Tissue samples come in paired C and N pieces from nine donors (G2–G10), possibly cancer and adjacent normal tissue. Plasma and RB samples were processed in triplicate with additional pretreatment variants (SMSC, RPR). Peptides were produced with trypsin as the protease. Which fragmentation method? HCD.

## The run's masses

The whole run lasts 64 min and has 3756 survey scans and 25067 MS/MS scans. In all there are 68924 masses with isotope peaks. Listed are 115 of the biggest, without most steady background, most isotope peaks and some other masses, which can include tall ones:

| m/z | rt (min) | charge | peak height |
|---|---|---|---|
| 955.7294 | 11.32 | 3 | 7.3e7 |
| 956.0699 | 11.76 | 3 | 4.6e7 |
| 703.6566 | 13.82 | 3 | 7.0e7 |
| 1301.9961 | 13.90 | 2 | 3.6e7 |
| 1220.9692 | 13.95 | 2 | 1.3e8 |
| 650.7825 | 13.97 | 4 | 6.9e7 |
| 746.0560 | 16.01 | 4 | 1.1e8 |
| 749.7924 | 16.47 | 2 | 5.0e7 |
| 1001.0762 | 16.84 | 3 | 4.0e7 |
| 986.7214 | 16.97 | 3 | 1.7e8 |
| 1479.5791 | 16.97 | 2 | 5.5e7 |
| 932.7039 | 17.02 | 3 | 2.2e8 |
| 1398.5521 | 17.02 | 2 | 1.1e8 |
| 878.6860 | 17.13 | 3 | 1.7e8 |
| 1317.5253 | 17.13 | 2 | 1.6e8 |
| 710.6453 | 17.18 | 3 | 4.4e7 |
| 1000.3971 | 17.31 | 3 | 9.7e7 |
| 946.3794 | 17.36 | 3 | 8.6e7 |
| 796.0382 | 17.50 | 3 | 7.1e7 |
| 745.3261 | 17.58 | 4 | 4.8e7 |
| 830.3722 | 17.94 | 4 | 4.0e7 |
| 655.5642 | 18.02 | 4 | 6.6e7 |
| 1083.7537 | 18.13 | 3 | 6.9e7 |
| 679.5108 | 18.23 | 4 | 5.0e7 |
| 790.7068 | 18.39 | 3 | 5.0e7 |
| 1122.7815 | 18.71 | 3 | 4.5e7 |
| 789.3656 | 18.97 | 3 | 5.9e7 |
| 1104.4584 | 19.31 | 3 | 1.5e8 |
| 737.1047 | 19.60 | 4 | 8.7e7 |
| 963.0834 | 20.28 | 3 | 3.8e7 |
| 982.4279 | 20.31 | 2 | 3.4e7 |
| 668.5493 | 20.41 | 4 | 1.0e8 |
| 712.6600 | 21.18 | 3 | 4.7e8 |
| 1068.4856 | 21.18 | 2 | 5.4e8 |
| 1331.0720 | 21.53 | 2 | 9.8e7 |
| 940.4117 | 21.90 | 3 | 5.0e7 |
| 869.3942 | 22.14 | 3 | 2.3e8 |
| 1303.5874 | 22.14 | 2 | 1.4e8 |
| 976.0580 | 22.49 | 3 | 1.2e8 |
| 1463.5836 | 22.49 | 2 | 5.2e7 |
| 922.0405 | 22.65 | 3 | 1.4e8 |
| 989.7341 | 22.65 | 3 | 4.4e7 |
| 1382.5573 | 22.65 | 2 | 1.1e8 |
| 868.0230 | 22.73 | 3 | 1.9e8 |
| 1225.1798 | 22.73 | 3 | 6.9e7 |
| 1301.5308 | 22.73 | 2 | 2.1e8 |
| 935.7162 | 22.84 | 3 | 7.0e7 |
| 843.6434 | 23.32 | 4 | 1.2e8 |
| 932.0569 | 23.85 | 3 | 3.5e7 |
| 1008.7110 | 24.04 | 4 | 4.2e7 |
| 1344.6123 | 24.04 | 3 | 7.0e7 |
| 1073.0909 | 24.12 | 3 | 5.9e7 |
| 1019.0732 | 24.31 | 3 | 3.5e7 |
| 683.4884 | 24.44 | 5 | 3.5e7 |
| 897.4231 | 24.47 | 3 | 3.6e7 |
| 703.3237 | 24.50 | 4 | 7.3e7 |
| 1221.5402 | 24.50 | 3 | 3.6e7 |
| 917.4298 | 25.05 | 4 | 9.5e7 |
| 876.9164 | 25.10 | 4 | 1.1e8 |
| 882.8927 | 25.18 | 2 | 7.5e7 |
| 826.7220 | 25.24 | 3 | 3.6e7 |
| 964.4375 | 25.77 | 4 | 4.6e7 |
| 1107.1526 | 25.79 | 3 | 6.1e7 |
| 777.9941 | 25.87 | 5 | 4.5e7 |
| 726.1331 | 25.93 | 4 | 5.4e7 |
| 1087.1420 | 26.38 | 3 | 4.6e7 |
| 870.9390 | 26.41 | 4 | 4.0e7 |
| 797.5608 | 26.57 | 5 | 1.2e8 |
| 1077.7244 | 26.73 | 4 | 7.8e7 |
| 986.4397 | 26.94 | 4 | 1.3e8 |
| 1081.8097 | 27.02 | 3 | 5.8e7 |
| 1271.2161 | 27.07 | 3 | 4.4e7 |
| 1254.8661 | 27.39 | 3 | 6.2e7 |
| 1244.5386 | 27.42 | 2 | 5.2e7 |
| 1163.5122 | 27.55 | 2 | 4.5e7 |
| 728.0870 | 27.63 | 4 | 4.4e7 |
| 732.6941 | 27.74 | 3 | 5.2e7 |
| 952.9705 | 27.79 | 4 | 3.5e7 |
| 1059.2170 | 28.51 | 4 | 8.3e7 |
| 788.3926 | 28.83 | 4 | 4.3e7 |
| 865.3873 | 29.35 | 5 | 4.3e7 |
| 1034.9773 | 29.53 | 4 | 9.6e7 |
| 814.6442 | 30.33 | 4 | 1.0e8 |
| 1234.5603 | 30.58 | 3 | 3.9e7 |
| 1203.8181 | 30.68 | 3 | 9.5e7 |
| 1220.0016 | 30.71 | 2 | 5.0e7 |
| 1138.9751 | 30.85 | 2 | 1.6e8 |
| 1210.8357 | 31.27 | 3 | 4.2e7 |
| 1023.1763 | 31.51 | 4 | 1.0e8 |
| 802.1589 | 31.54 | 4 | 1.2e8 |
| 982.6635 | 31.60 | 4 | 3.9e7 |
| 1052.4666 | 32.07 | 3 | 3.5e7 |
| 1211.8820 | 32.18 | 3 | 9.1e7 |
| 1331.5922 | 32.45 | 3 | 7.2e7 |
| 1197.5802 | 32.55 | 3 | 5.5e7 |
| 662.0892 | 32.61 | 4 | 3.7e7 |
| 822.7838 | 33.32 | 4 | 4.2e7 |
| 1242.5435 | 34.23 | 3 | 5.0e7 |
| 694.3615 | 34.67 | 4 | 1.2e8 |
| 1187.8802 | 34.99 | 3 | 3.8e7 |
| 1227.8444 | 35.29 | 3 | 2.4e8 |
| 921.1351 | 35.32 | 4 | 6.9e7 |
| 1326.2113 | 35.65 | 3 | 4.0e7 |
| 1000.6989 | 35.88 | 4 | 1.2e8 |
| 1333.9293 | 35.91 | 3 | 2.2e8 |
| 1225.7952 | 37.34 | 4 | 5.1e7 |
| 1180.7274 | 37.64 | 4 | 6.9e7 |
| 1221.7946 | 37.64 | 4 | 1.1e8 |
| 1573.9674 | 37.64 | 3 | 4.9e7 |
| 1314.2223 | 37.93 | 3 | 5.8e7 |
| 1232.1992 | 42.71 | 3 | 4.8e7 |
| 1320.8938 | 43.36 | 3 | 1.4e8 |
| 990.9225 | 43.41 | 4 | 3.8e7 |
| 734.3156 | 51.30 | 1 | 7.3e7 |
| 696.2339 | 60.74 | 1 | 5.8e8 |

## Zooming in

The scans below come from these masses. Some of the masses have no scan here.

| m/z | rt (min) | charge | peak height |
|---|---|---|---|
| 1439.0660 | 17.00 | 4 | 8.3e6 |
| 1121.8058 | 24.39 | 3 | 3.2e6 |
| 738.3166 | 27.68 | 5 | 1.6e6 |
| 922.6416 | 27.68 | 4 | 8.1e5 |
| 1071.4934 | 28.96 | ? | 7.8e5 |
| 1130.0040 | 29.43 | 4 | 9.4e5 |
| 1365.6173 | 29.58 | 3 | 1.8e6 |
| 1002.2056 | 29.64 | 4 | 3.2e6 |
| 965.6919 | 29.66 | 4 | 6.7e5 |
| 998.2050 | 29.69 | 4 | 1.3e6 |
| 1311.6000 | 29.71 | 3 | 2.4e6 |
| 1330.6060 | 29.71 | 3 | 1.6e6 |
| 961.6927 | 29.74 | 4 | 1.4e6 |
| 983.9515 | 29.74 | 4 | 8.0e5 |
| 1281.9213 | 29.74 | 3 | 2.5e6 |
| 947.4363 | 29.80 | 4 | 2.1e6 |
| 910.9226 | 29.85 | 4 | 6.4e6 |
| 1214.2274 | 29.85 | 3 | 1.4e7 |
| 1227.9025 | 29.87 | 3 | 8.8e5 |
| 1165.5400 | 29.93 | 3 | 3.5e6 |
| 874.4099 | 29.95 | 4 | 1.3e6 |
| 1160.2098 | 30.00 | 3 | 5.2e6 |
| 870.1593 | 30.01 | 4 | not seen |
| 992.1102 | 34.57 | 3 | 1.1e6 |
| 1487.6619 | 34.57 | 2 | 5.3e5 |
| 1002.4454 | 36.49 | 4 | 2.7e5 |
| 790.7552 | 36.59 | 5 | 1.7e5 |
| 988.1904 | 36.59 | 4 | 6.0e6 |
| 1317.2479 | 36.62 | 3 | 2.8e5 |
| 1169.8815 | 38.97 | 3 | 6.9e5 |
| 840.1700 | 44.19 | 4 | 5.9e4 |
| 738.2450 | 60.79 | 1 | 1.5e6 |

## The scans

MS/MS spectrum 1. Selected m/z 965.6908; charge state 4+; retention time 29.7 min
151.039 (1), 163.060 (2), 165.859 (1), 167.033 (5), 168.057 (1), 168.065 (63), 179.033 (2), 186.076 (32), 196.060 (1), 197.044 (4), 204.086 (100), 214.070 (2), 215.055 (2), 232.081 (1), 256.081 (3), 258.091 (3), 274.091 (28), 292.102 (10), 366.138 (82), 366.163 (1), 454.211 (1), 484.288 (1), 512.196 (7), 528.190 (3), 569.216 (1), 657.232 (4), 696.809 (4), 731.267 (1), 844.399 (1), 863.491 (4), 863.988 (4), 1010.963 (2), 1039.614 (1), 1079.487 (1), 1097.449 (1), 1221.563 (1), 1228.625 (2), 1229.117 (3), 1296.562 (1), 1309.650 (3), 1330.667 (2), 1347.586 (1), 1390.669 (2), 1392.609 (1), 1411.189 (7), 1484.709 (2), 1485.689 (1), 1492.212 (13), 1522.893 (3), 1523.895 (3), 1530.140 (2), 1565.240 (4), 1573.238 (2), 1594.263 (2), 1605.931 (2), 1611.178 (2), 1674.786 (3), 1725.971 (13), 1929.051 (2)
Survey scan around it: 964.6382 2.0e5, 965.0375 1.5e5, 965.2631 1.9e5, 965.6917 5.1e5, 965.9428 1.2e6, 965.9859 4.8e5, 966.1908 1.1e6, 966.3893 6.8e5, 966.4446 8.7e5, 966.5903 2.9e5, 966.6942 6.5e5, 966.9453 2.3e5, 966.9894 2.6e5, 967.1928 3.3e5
Peptide matches: no reliable match

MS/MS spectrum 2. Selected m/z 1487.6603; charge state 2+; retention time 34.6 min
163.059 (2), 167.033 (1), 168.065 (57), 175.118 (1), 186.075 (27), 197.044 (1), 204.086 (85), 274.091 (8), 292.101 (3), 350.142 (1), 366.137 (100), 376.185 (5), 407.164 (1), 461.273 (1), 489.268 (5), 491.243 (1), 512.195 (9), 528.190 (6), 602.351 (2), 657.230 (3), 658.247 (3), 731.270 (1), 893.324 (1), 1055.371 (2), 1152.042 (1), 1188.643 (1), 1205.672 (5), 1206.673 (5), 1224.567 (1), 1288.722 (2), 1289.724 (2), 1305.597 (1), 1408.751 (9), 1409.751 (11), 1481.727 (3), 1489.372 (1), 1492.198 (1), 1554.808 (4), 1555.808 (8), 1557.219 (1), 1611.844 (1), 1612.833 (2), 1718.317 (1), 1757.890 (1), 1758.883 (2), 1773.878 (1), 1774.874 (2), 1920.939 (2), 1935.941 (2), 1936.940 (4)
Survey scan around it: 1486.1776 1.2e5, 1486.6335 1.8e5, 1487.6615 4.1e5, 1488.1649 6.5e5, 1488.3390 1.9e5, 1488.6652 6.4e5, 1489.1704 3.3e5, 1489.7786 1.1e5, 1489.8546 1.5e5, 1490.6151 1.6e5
Peptide matches:
#1 LDFIILNETK, glycosylated (about 1769 Da of glycan, composition uncertain), 90%
Annotated peaks:
oxonium HexHexNAc: 366.137
oxonium HexNAc: 204.086
oxonium HexNAc-2H2O: 168.065
oxonium HexNAc-H2O: 186.075
Y1 iso1: 1409.751
oxonium HexHexNAcFuc: 512.195
Y1: 1408.751
Y1+Fuc iso1: 1555.808
oxonium Hex2HexNAc: 528.190
b3: 376.185
Y0 iso1: 1206.673
Y0: 1205.672
b4: 489.268
Y1+Fuc: 1554.808
Y4 iso1: 1936.940
b5: 602.351
Y4: 1935.941
Y3 iso1: 1774.874
Y2+Fuc iso1: 1758.883
Y2+Fuc: 1757.890
Y2: 1611.844
Y3: 1773.878
a4: 461.273
y4: 491.243

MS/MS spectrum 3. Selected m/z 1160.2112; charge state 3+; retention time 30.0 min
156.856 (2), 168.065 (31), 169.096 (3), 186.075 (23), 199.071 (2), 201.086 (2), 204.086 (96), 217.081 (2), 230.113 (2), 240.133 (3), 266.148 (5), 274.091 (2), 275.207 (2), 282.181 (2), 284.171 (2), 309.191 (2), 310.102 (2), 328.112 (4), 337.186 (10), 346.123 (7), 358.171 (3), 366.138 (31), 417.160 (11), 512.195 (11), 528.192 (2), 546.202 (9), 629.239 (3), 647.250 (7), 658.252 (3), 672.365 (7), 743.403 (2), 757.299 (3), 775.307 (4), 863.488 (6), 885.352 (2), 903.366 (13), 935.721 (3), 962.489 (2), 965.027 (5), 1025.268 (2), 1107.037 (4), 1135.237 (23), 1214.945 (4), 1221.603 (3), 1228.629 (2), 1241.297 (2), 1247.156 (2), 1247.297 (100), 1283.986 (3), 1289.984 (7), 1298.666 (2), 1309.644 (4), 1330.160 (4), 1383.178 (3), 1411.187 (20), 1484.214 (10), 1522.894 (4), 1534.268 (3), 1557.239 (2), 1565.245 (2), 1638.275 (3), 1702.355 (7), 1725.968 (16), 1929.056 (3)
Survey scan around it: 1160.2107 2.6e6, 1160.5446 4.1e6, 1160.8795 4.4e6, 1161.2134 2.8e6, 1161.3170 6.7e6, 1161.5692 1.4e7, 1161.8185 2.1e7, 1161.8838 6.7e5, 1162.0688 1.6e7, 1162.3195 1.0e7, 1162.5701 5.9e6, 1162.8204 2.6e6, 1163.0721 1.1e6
Peptide matches: no reliable match

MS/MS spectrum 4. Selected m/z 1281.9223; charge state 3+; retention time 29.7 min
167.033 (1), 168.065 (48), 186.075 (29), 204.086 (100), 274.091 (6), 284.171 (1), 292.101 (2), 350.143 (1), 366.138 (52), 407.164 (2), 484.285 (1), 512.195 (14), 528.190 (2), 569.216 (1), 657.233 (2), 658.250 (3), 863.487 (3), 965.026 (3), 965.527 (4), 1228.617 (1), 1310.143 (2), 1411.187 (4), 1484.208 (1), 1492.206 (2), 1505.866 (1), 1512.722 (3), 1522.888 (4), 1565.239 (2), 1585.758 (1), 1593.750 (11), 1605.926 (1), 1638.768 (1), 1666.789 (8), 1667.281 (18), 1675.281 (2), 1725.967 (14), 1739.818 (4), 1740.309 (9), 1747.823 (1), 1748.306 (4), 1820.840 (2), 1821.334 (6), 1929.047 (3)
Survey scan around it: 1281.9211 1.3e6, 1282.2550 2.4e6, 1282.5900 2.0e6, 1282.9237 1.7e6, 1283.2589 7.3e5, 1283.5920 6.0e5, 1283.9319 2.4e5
Peptide matches: none found

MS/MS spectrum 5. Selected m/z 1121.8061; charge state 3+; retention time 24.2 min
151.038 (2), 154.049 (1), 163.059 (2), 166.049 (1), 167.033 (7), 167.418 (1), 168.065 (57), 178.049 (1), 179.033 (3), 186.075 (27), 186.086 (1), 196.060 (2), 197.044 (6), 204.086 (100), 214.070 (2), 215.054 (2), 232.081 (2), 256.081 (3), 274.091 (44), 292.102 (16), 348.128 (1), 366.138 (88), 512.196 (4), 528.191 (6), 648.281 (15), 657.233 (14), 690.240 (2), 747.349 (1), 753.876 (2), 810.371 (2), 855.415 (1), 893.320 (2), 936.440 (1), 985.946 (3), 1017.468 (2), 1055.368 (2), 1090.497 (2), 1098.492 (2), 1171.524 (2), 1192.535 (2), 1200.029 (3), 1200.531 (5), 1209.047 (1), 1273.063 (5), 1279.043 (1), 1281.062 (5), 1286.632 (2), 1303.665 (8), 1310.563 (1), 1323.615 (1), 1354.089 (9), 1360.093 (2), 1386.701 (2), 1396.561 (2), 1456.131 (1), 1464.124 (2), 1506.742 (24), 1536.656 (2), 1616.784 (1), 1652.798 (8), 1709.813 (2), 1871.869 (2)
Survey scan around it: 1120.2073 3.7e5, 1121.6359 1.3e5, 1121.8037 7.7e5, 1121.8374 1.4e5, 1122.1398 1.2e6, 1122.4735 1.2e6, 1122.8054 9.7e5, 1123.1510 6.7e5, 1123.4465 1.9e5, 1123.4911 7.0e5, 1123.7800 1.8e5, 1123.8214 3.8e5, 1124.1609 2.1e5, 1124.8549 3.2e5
Peptide matches: none found

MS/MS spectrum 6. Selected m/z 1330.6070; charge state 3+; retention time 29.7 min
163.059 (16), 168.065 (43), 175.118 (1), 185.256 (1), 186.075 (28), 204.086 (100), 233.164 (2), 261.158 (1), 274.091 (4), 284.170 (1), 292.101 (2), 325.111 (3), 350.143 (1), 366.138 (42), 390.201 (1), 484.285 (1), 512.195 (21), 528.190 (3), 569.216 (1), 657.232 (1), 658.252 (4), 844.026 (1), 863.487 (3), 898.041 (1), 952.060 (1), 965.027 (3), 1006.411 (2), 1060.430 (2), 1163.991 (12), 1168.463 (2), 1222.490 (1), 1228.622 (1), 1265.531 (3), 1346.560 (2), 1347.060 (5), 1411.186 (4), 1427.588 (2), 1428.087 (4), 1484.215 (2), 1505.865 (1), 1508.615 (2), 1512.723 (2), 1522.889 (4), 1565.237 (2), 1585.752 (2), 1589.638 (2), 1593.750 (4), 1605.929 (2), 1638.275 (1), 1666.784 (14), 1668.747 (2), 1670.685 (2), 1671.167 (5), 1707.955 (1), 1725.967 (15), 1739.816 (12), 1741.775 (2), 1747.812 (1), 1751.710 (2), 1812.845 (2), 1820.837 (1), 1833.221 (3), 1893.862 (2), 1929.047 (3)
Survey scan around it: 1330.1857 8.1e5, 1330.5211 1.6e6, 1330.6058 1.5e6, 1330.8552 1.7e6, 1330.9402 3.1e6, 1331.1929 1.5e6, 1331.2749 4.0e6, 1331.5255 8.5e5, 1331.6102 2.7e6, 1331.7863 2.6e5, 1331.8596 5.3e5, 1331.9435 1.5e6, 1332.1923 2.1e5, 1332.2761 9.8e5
Peptide matches: none found

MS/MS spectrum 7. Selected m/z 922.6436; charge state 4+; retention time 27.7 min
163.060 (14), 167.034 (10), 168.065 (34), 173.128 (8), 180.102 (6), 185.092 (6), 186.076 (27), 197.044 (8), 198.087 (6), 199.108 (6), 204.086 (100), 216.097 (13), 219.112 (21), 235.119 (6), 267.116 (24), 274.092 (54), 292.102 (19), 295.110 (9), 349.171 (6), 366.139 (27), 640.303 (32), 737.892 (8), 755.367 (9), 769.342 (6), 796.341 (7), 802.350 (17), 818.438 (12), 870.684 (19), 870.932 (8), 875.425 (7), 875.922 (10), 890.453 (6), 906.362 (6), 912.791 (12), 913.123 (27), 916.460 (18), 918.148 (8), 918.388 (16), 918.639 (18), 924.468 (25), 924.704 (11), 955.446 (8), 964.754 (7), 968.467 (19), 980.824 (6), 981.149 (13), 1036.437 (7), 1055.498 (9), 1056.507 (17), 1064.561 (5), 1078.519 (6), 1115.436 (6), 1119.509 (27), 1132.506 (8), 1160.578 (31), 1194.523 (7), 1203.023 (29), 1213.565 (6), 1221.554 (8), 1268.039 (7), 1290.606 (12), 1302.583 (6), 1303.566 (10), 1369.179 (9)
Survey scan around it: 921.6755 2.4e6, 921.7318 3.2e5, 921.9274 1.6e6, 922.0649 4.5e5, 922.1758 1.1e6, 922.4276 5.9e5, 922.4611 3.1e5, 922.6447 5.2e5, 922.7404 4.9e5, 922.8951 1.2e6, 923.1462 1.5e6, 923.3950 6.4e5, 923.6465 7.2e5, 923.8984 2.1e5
Peptide matches:
#1 YMGTESQGSAAAEPEDDSFHWTPHTSVEPGHSDK, 60%
#2 anything else, 40%
Annotated peaks:
y6: 640.303
y21²⁺: 1203.023
a2: 267.116
precursor-NH3⁴⁺ iso1: 918.639
y21³⁺: 802.350
precursor-NH3⁴⁺: 918.388
int GSA: 216.097
y12: 1290.606
b2: 295.110
y9: 955.446
precursor-H2O⁴⁺: 918.148
int GSA-H2O: 198.087
y7: 769.342
y3: 349.171

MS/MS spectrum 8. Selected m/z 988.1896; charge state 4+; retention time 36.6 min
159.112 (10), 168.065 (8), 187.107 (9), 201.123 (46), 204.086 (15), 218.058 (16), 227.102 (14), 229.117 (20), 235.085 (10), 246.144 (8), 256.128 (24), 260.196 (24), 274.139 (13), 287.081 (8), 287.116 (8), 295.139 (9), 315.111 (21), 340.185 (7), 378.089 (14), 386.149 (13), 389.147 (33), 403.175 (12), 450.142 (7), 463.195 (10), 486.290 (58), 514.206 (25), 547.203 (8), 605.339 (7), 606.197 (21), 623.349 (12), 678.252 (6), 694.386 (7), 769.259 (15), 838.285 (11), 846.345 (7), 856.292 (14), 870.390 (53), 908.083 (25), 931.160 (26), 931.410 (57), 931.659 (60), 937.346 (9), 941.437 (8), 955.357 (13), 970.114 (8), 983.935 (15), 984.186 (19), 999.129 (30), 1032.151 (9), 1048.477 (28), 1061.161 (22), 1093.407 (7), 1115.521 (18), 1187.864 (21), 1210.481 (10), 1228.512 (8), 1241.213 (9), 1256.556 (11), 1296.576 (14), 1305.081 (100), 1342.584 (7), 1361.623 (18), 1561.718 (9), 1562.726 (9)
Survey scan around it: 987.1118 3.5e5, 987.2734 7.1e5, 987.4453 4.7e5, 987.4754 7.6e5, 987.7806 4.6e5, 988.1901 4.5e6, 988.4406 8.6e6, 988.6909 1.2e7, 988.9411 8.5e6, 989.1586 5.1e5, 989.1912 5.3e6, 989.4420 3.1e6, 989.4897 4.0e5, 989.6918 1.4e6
Peptide matches:
#1 DLC(+57.02)GC(+57.02)YSVSSVLPGC(+57.02)AQPWNHGETFTC(+57.02)TAAHPELK, 99%
Annotated peaks:
y23²⁺: 1305.081
y33⁴⁺ iso2: 931.659
y4: 486.290
y33⁴⁺ iso1: 931.410
y23³⁺: 870.390
a2: 201.123
b3: 389.147
y27³⁺: 999.129
y18²⁺: 1048.477
y33⁴⁺: 931.160
y24³⁺: 908.083
int PGC(+57.02)AQ: 514.206
int SVS-H2O: 256.128
y2: 260.196
y29³⁺: 1061.161
b5: 606.197
int PGC(+57.02): 315.111
b2: 229.117
precursor-NH3⁴⁺ iso1: 984.186
y30³⁺: 1115.521
y24²⁺: 1361.623
int C(+57.02)G: 218.058
b6: 769.259
precursor-NH3⁴⁺: 983.935
y23-NH3²⁺: 1296.576
b7: 856.292
int C(+57.02)GC(+57.02): 378.089
int PE: 227.102
b8: 955.357
int SVS: 274.139
int PGC(+57.02)A: 386.149
y5: 623.349
y22²⁺: 1256.556
b7-H2O: 838.285
b11-H2O: 1210.481
int SV-CO: 159.112
b8-H2O: 937.346
y14 iso1: 1562.726
y33³⁺: 1241.213
y28³⁺: 1032.151
int SV: 187.107
y14: 1561.718
y26³⁺: 970.114
int PEL: 340.185
y5-H2O: 605.339
y6: 694.386

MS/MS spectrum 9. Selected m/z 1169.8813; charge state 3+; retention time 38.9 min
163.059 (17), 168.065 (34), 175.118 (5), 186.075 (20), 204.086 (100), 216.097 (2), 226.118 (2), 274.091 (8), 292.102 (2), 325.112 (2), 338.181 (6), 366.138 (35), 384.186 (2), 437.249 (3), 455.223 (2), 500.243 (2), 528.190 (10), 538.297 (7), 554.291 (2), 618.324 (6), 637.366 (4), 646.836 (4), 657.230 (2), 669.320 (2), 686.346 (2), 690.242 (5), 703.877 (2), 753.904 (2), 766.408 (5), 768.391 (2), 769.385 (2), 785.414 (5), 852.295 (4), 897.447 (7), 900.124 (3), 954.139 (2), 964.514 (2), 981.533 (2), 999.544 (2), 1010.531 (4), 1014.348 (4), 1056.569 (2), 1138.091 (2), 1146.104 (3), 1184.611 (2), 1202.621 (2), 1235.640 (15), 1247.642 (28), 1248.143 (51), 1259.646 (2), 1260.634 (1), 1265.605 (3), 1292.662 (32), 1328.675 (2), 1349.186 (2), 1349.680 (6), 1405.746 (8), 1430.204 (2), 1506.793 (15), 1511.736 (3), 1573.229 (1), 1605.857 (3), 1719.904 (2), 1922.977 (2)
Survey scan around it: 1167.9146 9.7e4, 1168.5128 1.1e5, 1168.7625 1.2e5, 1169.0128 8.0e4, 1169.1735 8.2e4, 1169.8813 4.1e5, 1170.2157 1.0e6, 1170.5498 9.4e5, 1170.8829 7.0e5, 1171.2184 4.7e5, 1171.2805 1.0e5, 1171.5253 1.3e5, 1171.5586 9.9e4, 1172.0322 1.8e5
Peptide matches:
#1 VSVNTANVTLGPQLMEVTVYR, glycosylated (about 1216 Da of glycan, composition uncertain), 90%
Annotated peaks:
oxonium HexNAc: 204.086
Y1²⁺ iso1: 1248.143
oxonium HexHexNAc: 366.138
oxonium HexNAc-2H2O: 168.065
y11: 1292.662
Y1²⁺: 1247.642
oxonium HexNAc-H2O: 186.075
y13: 1506.793
y10: 1235.640
oxonium Hex2HexNAc: 528.190
y12: 1405.746
y7: 897.447
y4: 538.297
y2: 338.181
Y2²⁺ iso1: 1349.680
y10²⁺: 618.324
y1: 175.118
b8: 785.414
y6: 766.408
y5: 637.366
y8: 1010.531
y11²⁺: 646.836
y14: 1605.857
Y0²⁺: 1146.104
y3: 437.249
Y2²⁺: 1349.186
b7-NH3: 669.320
b8-NH3: 768.391
b6-H2O: 554.291
int NT: 216.097
b7: 686.346
b10-H2O: 981.533
int PQ: 226.118
y15: 1719.904
b10: 999.544
b11: 1056.569
y13²⁺: 753.904
Y3²⁺: 1430.204

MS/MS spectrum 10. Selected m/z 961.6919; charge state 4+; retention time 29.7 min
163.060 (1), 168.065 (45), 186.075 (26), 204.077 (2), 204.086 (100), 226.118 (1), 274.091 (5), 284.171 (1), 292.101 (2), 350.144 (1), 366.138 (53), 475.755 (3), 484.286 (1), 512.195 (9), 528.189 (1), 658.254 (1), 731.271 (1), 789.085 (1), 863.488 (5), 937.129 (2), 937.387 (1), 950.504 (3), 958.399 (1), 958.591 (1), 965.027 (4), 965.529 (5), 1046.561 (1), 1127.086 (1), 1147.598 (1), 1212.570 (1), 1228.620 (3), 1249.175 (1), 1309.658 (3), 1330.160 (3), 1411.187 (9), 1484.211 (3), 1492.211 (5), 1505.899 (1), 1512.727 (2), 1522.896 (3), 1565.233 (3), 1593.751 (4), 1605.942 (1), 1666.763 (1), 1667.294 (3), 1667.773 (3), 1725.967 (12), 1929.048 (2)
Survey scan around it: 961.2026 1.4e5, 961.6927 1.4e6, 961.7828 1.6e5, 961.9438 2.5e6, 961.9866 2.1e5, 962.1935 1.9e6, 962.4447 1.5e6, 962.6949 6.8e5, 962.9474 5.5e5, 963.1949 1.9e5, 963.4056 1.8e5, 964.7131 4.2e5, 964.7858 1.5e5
Peptide matches: no peptide assigned

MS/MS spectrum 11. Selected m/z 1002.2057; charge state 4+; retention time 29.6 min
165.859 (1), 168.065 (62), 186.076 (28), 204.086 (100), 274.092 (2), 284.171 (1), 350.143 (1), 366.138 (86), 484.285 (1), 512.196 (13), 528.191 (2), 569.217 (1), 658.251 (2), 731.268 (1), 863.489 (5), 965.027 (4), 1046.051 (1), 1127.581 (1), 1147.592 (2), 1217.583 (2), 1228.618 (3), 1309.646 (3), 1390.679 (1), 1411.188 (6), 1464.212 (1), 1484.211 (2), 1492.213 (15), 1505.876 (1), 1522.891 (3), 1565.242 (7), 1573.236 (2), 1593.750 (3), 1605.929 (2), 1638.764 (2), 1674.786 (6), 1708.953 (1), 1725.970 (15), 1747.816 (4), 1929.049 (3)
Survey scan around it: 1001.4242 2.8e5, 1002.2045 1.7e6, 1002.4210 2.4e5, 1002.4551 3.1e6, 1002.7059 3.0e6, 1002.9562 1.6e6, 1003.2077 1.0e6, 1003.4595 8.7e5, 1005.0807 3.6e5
Peptide matches: unassigned

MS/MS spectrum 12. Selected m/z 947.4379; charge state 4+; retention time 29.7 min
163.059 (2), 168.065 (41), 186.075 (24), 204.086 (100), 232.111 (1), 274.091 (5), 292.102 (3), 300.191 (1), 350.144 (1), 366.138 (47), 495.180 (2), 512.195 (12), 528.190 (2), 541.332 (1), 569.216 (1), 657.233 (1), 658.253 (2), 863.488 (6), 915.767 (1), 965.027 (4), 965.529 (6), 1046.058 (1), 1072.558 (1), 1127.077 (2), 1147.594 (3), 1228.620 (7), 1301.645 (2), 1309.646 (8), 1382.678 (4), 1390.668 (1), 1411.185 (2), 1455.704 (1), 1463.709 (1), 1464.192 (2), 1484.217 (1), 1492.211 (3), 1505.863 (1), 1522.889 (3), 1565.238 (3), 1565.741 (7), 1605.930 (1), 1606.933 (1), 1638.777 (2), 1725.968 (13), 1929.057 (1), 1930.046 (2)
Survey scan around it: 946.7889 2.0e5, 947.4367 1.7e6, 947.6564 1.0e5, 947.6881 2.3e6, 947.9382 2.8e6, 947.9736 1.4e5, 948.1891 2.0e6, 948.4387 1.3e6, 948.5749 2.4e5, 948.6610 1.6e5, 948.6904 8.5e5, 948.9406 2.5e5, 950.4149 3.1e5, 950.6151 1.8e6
Peptide matches: unknown

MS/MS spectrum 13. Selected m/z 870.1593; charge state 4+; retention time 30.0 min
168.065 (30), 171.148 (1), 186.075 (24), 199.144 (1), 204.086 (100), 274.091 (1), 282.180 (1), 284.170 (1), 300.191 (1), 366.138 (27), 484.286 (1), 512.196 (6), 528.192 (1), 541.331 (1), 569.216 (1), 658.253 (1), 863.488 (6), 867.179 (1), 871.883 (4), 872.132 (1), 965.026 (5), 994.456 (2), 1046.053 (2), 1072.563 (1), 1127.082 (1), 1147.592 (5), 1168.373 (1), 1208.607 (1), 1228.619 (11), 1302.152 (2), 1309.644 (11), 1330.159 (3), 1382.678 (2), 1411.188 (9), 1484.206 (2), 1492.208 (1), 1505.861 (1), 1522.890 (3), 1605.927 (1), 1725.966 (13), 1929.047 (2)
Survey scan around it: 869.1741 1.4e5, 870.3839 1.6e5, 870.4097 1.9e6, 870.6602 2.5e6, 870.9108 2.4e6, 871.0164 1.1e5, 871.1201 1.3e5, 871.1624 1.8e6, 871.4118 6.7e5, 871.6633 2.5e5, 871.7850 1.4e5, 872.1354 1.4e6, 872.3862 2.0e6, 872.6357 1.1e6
Peptide matches:
#1 VVTVAALGTNISIHK with an N-glycan of about 1955 Da, composition not settled, 90%
Annotated peaks:
oxonium HexNAc: 204.086
oxonium HexNAc-2H2O: 168.065
oxonium HexHexNAc: 366.138
oxonium HexNAc-H2O: 186.075
Y1: 1725.966
Y1²⁺: 863.488
Y2²⁺: 965.026
Y0: 1522.890
Y3²⁺: 1046.053
Y2: 1929.047
b2: 199.144
y4: 484.286
y2: 284.170
oxonium Hex2HexNAc: 528.192
b3-H2O: 282.180
Y4²⁺: 1127.082
a2: 171.148
b3: 300.191
b6: 541.331
oxonium NeuAc-H2O: 274.091

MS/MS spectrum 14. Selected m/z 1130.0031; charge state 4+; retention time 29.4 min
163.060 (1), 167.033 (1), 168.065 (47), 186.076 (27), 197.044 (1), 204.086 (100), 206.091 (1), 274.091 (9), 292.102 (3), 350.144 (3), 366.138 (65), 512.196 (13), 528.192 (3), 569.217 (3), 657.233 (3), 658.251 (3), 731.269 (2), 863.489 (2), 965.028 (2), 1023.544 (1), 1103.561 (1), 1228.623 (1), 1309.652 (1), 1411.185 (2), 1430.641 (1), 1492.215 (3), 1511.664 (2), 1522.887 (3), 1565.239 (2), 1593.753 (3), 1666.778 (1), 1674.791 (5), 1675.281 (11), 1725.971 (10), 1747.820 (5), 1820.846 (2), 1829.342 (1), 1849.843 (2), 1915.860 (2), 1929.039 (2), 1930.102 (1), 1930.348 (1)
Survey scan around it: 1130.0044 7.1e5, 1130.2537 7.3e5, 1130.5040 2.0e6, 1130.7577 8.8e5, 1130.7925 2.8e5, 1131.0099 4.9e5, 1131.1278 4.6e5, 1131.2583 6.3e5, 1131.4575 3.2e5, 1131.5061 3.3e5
Peptide matches: no reliable match

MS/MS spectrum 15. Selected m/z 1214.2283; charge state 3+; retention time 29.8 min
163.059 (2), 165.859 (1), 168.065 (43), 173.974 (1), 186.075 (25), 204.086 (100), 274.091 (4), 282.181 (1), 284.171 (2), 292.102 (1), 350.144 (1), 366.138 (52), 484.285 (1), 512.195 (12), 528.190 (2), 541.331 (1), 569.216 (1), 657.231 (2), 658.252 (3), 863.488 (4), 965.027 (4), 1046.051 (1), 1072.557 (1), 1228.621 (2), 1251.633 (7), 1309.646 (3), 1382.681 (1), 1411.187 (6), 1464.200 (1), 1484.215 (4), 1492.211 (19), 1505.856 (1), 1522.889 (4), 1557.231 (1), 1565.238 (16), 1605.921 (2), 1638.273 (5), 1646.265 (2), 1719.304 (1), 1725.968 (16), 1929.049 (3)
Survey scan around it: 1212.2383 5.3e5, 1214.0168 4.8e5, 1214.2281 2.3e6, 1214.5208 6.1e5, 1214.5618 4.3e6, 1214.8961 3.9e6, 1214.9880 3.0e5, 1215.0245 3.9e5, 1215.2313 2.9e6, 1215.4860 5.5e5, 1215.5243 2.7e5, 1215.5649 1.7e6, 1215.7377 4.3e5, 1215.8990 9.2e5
Peptide matches:
#1 VVTVAALGTNISIHK with an N-glycan of about 2118 Da, composition not settled, 90%
Annotated peaks:
oxonium HexNAc: 204.086
oxonium HexHexNAc: 366.138
oxonium HexNAc-2H2O: 168.065
oxonium HexNAc-H2O: 186.075
Y1: 1725.968
oxonium HexHexNAcFuc: 512.195
Y2²⁺: 965.027
Y1²⁺: 863.488
Y0: 1522.889
Y2: 1929.049
oxonium Hex2HexNAc: 528.190
y2: 284.171
Y3²⁺: 1046.051
y4: 484.285
b3-H2O: 282.181
b6: 541.331

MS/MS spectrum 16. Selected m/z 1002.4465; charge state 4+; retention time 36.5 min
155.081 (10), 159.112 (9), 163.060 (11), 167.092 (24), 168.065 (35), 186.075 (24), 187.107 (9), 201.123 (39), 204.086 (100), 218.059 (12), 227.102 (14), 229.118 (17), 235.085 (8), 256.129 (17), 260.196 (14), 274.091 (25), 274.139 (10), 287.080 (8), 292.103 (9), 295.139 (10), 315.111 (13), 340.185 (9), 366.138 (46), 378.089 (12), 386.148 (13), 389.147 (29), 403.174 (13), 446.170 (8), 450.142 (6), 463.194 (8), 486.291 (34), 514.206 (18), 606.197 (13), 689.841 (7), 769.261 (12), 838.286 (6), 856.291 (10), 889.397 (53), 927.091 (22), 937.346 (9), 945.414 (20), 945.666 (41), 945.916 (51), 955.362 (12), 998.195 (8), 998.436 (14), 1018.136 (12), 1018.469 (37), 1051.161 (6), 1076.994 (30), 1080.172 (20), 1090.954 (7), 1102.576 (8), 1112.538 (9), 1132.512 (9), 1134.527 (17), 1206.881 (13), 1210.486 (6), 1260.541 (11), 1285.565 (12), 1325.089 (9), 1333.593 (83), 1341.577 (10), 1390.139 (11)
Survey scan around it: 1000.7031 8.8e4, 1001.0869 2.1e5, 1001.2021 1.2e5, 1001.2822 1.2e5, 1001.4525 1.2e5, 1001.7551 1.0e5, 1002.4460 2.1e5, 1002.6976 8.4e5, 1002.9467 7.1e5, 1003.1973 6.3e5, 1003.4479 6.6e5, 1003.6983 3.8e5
Peptide matches:
#1 DLC(+57.02)GC(+57.02)YSVSSVLPGC(+57.02)AQPWNHGETFTC(+57.02)TAAH(+57.02)PELK, 15%
#2 DLC(+57.02)GC(+57.02)YSVSSVLPGC(+57.02)AQPWNH(+57.02)GETFTC(+57.02)TAAHPELK, 15%
#3 DLC(+57.02)GC(+57.02)YSVSSVLPGC(+57.02)AQPWNHGE(+57.02)TFTC(+57.02)TAAHPELK, 5%
#4 anything else, 65%
The site of the modification is ambiguous.
Annotated peaks (best match):
y23²⁺: 1333.593
y23³⁺: 889.397
y33⁴⁺ iso2: 945.916
y33⁴⁺ iso1: 945.666
a2: 201.123
y27³⁺ iso1: 1018.469
y4: 486.291
y18²⁺: 1076.994
b3: 389.147
y24³⁺: 927.091
y33⁴⁺: 945.414
y29³⁺: 1080.172
int PGC(+57.02)AQ: 514.206
b2: 229.118
int SVS-H2O: 256.129
y30³⁺: 1134.527
y2: 260.196
int PE: 227.102
b5: 606.197
y32³⁺: 1206.881
int PGC(+57.02): 315.111
int PGC(+57.02)A: 386.148
int C(+57.02)GC(+57.02): 378.089
b6: 769.261
b8: 955.362
y27³⁺: 1018.136
int C(+57.02)G: 218.059
y24²⁺: 1390.139
int PG: 155.081
int SVS: 274.139
b12: 1341.577
b7: 856.291
y23-NH3²⁺: 1325.089
b8-H2O: 937.346
y19-NH3²⁺: 1132.512
int SV: 187.107
int SV-CO: 159.112
int PEL: 340.185
b4: 446.170
precursor-NH3⁴⁺: 998.195
b11-H2O: 1210.486
b7-H2O: 838.286
y28³⁺: 1051.161

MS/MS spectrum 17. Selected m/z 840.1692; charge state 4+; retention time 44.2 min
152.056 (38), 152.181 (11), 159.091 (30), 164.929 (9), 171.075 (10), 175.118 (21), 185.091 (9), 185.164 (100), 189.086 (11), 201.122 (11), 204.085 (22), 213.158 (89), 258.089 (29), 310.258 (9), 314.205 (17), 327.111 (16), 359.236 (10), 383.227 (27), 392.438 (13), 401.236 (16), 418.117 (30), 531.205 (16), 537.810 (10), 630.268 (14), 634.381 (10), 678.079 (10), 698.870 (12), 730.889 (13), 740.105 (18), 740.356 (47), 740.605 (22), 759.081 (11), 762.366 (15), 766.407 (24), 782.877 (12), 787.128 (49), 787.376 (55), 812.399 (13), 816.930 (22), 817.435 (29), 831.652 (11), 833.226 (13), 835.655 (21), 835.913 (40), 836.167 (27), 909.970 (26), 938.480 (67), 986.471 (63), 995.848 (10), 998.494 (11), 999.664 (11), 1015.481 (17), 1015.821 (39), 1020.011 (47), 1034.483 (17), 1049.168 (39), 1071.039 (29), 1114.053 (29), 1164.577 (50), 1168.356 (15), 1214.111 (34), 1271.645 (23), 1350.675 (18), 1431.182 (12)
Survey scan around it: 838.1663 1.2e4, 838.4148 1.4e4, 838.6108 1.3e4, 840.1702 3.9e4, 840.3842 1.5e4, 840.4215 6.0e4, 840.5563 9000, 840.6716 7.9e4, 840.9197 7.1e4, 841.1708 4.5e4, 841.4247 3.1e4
Peptide matches:
#1 LVTSPC(+57.02)C(+57.02)IVTSTYGWTANMERIMKAQALR, 99%
Annotated peaks:
a2: 185.164
b2: 213.158
y16²⁺: 938.480
y25³⁺: 986.471
y27⁴⁺ iso1: 787.376
y20²⁺: 1164.577
y27⁴⁺: 787.128
y17²⁺: 1020.011
precursor-NH3⁴⁺: 835.913
y27³⁺: 1049.168
y26³⁺ iso1: 1015.821
y21²⁺: 1214.111
int PC(+57.02)C(+57.02): 418.117
Imm-W: 159.091
y14²⁺ iso1: 817.435
int PC(+57.02): 258.089
y19²⁺: 1114.053
precursor-NH3⁴⁺ iso1: 836.167
b4-H2O: 383.227
y15²⁺: 909.970
y13²⁺: 766.407
y14²⁺: 816.930
y1: 175.118
precursor-H2O⁴⁺: 835.655
y23²⁺: 1350.675
y26³⁺: 1015.481
b3: 314.205
b4: 401.236
int PC(+57.02)C(+57.02)I: 531.205
int PC(+57.02)C(+57.02)IV: 630.268
y12²⁺: 730.889
int TS: 189.086
int VT: 201.122
y3: 359.236
int TS-H2O: 171.075
int SP: 185.091

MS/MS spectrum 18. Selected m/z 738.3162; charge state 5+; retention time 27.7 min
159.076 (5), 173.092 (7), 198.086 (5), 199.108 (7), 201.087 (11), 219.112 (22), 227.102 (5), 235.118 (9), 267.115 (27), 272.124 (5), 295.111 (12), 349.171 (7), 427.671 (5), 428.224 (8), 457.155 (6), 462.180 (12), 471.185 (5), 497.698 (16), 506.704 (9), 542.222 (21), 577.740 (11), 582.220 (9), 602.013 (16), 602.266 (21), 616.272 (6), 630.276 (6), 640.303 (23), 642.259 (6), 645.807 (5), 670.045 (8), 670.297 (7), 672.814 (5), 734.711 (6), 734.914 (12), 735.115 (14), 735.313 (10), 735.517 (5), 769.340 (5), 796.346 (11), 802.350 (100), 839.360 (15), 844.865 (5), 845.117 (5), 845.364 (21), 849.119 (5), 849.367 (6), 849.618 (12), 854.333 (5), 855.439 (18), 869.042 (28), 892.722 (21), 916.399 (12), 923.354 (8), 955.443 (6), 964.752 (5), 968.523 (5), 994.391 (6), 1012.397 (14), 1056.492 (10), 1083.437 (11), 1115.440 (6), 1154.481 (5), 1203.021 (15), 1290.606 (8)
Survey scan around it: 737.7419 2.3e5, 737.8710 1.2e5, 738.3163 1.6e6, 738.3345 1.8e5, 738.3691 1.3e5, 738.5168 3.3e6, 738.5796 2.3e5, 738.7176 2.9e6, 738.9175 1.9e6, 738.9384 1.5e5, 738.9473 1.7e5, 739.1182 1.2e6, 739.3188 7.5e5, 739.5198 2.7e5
Peptide matches:
#1 YMGTESQGSAAAEPEDDSFHWTPHTSVEPGHSDK, 90%
Annotated peaks:
y21³⁺: 802.350
y23³⁺: 869.042
a2: 267.115
y6: 640.303
y22³⁺: 845.364
y24³⁺: 892.722
y21²⁺: 1203.021
precursor-NH3⁵⁺ iso1: 735.115
b10: 1012.397
y25³⁺: 916.399
b2: 295.111
precursor-NH3⁵⁺: 734.914
int AE: 201.087
b11: 1083.437
y10: 1056.492
precursor-NH3⁵⁺ iso2: 735.313
int PH: 235.118
b5: 582.220
y12: 1290.606
b9-H2O: 923.354
int TP: 199.108
int AE-CO: 173.092
y3: 349.171
y9: 955.443
precursor-H2O⁵⁺: 734.711
b10-H2O: 994.391
int PEDD: 457.155
int EP: 227.102
b8: 854.333
b12: 1154.481
y7: 769.340
y12²⁺: 645.807
int GT: 159.076
int AAE: 272.124
precursor-NH3⁵⁺ iso3: 735.517

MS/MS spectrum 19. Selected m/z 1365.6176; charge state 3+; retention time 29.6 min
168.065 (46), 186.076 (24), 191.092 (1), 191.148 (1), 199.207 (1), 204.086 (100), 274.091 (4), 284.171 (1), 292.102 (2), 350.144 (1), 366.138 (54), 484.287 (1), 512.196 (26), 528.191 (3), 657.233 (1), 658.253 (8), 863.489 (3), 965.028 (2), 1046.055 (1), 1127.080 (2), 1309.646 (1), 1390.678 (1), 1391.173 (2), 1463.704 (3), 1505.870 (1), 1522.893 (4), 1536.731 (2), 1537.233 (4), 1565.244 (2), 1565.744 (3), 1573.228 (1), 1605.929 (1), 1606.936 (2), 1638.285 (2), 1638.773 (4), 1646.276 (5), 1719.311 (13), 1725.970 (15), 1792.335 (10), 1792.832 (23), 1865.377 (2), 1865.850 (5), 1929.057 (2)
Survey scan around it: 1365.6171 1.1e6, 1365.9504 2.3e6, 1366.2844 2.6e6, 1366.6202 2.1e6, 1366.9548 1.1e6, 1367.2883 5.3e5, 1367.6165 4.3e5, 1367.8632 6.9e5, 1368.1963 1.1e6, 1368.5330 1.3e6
Peptide matches: unknown

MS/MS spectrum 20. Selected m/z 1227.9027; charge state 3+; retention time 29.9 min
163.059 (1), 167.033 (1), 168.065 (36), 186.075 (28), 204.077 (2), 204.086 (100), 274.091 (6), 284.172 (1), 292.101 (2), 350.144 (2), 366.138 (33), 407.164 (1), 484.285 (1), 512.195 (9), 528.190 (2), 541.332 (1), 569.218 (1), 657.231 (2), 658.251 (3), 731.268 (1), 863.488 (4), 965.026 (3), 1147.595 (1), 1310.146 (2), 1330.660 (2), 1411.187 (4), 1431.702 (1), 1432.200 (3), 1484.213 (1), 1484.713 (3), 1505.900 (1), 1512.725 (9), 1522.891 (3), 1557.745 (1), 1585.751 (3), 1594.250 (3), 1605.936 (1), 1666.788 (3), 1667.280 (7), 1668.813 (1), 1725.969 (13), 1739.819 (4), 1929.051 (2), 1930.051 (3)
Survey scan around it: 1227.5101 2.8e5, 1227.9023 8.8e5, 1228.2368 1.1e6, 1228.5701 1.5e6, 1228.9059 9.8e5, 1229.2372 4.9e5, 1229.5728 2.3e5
Peptide matches:
#1 VVTVAALGTNISIHK, glycosylated (about 2159 Da of glycan, composition uncertain), 90%
Annotated peaks:
oxonium HexNAc: 204.086
oxonium HexNAc-2H2O: 168.065
oxonium HexHexNAc: 366.138
oxonium HexNAc-H2O: 186.075
Y1: 1725.969
oxonium HexHexNAcFuc: 512.195
Y1²⁺: 863.488
Y0: 1522.891
Y2 iso1: 1930.051
Y2²⁺: 965.026
Y2: 1929.051
oxonium Hex2HexNAc: 528.190
y4: 484.285
y2: 284.172
b6: 541.332

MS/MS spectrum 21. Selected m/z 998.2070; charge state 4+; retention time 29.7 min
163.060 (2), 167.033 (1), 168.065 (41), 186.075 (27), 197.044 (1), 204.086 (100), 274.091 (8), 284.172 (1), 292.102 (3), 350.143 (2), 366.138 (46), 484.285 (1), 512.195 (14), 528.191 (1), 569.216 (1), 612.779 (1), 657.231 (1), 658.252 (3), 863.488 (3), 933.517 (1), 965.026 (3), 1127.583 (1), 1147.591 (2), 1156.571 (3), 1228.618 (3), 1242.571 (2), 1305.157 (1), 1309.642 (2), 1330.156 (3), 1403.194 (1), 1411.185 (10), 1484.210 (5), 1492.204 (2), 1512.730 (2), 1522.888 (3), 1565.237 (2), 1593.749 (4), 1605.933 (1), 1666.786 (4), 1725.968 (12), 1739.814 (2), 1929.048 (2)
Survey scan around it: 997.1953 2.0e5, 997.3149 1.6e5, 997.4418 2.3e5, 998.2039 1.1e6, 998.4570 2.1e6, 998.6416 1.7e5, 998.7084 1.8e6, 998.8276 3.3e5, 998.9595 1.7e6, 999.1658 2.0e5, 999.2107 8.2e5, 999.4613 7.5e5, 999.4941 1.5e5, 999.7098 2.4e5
Peptide matches: no reliable match

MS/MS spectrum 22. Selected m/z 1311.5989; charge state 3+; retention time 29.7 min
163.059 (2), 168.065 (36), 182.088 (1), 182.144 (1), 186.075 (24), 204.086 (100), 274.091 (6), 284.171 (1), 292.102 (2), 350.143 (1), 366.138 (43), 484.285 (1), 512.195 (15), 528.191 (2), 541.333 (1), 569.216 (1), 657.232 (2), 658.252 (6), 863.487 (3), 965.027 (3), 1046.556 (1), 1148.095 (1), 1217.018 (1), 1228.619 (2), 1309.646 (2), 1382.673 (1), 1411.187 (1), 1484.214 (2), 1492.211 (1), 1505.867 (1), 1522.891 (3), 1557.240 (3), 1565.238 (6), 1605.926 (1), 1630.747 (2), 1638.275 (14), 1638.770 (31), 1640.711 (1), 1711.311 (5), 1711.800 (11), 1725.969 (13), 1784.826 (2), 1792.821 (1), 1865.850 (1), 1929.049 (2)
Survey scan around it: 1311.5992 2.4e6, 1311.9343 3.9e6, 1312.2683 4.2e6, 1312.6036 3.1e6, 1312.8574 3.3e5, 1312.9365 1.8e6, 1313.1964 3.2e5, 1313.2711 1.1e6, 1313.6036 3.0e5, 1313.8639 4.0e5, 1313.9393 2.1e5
Peptide matches:
#1 VVTVAALGTNISIHK plus an N-glycan near 2409 Da; its composition is open, taking the precursor as the M+1 isotope peak, 90%
Annotated peaks:
oxonium HexNAc: 204.086
oxonium HexHexNAc: 366.138
oxonium HexNAc-2H2O: 168.065
oxonium HexNAc-H2O: 186.075
oxonium HexHexNAcFuc: 512.195
Y1: 1725.969
oxonium NeuAc-H2O: 274.091
Y0: 1522.891
Y2²⁺: 965.027
Y1²⁺: 863.487
Y2: 1929.049
oxonium HexHexNAcNeuAc: 657.232
oxonium NeuAc: 292.102
oxonium Hex2HexNAc: 528.191
y4: 484.285
y2: 284.171
b6: 541.333

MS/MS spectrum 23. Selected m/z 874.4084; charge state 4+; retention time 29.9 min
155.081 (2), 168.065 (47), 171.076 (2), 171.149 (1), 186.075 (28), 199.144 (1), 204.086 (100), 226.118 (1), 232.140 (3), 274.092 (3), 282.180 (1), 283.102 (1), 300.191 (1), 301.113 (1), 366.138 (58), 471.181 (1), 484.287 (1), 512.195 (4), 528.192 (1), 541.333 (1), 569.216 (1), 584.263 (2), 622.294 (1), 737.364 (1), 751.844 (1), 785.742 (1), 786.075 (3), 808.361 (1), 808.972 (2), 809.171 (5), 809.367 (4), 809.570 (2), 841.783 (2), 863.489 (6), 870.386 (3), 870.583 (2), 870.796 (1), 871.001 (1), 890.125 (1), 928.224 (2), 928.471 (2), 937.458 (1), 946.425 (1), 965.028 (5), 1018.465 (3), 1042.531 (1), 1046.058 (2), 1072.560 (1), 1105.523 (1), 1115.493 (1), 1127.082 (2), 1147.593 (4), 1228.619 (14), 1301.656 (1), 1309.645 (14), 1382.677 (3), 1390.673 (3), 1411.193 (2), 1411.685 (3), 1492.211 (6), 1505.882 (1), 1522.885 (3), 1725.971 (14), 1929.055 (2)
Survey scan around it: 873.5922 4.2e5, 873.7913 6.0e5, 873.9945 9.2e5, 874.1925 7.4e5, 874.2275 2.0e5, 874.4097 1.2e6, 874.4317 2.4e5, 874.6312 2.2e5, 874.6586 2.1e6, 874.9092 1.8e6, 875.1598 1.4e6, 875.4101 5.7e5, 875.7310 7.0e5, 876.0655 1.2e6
Peptide matches:
#1 VVTVAALGTNISIHK plus an N-glycan near 1972 Da; its composition is open, 90%
Annotated peaks:
oxonium HexNAc: 204.086
oxonium HexHexNAc: 366.138
oxonium HexNAc-2H2O: 168.065
oxonium HexNAc-H2O: 186.075
Y1: 1725.971
Y1²⁺: 863.489
Y2²⁺: 965.028
oxonium HexHexNAcFuc: 512.195
Y0: 1522.885
Y2: 1929.055
Y3²⁺: 1046.058
Y4²⁺: 1127.082
b3-H2O: 282.180
oxonium Hex2HexNAc: 528.192
y4: 484.287
b2: 199.144
b6: 541.333
a2: 171.149
b3: 300.191

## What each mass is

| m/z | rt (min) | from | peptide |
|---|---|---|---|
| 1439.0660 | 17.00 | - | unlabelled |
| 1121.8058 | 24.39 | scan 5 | unlabelled |
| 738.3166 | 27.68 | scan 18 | YMGTESQGSAAAEPEDDSFHWTPHTSVEPGHSDK |
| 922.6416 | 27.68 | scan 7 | YMGTESQGSAAAEPEDDSFHWTPHTSVEPGHSDK (uncertain) |
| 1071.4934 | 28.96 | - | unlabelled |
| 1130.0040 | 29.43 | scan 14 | unlabelled |
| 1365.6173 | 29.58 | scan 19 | unlabelled |
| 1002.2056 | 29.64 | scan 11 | unlabelled |
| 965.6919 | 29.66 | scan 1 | unlabelled |
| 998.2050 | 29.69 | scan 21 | unlabelled |
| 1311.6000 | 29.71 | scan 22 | VVTVAALGTNISIHK plus an N-glycan near 2409 Da; its composition is open, taking the precursor as the M+1 isotope peak |
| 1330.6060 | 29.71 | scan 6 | unlabelled |
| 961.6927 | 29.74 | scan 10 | unlabelled |
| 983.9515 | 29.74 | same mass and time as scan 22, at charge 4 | VVTVAALGTNISIHK carrying about 2409 Da of N-glycan of unsettled composition, taking the precursor as the M+1 isotope peak |
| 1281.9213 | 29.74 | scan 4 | unlabelled |
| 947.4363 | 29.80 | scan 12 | unlabelled |
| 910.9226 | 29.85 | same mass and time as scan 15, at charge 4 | VVTVAALGTNISIHK carrying about 2118 Da of N-glycan of unsettled composition |
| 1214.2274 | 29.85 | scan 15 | VVTVAALGTNISIHK with an N-glycan of about 2118 Da, composition not settled |
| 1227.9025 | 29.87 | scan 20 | VVTVAALGTNISIHK, glycosylated (about 2159 Da of glycan, composition uncertain) |
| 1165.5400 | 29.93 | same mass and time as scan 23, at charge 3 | VVTVAALGTNISIHK carrying about 1972 Da of N-glycan of unsettled composition |
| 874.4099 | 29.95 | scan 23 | VVTVAALGTNISIHK with an N-glycan of about 1972 Da, composition not settled |
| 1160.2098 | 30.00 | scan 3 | unlabelled |
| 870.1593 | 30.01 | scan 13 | VVTVAALGTNISIHK plus an N-glycan near 1955 Da; its composition is open |
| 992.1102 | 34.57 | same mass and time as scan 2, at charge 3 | LDFIILNETK, glycosylated (about 1769 Da of glycan, composition uncertain) |
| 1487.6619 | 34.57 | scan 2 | LDFIILNETK, glycosylated (about 1769 Da of glycan, composition uncertain) |
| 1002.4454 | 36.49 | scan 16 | DLC(+57.02)GC(+57.02)YSVSSVLPGC(+57.02)AQPWNHGETFTC(+57.02)TAAH(+57.02)PELK (only a guess) |
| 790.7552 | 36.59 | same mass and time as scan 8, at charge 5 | DLC(+57.02)GC(+57.02)YSVSSVLPGC(+57.02)AQPWNHGETFTC(+57.02)TAAHPELK |
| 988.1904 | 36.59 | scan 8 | DLC(+57.02)GC(+57.02)YSVSSVLPGC(+57.02)AQPWNHGETFTC(+57.02)TAAHPELK |
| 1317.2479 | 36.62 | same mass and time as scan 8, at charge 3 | DLC(+57.02)GC(+57.02)YSVSSVLPGC(+57.02)AQPWNHGETFTC(+57.02)TAAHPELK |
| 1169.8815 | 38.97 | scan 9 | VSVNTANVTLGPQLMEVTVYR, glycosylated (about 1216 Da of glycan, composition uncertain) |
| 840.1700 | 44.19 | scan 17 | LVTSPC(+57.02)C(+57.02)IVTSTYGWTANMERIMKAQALR |
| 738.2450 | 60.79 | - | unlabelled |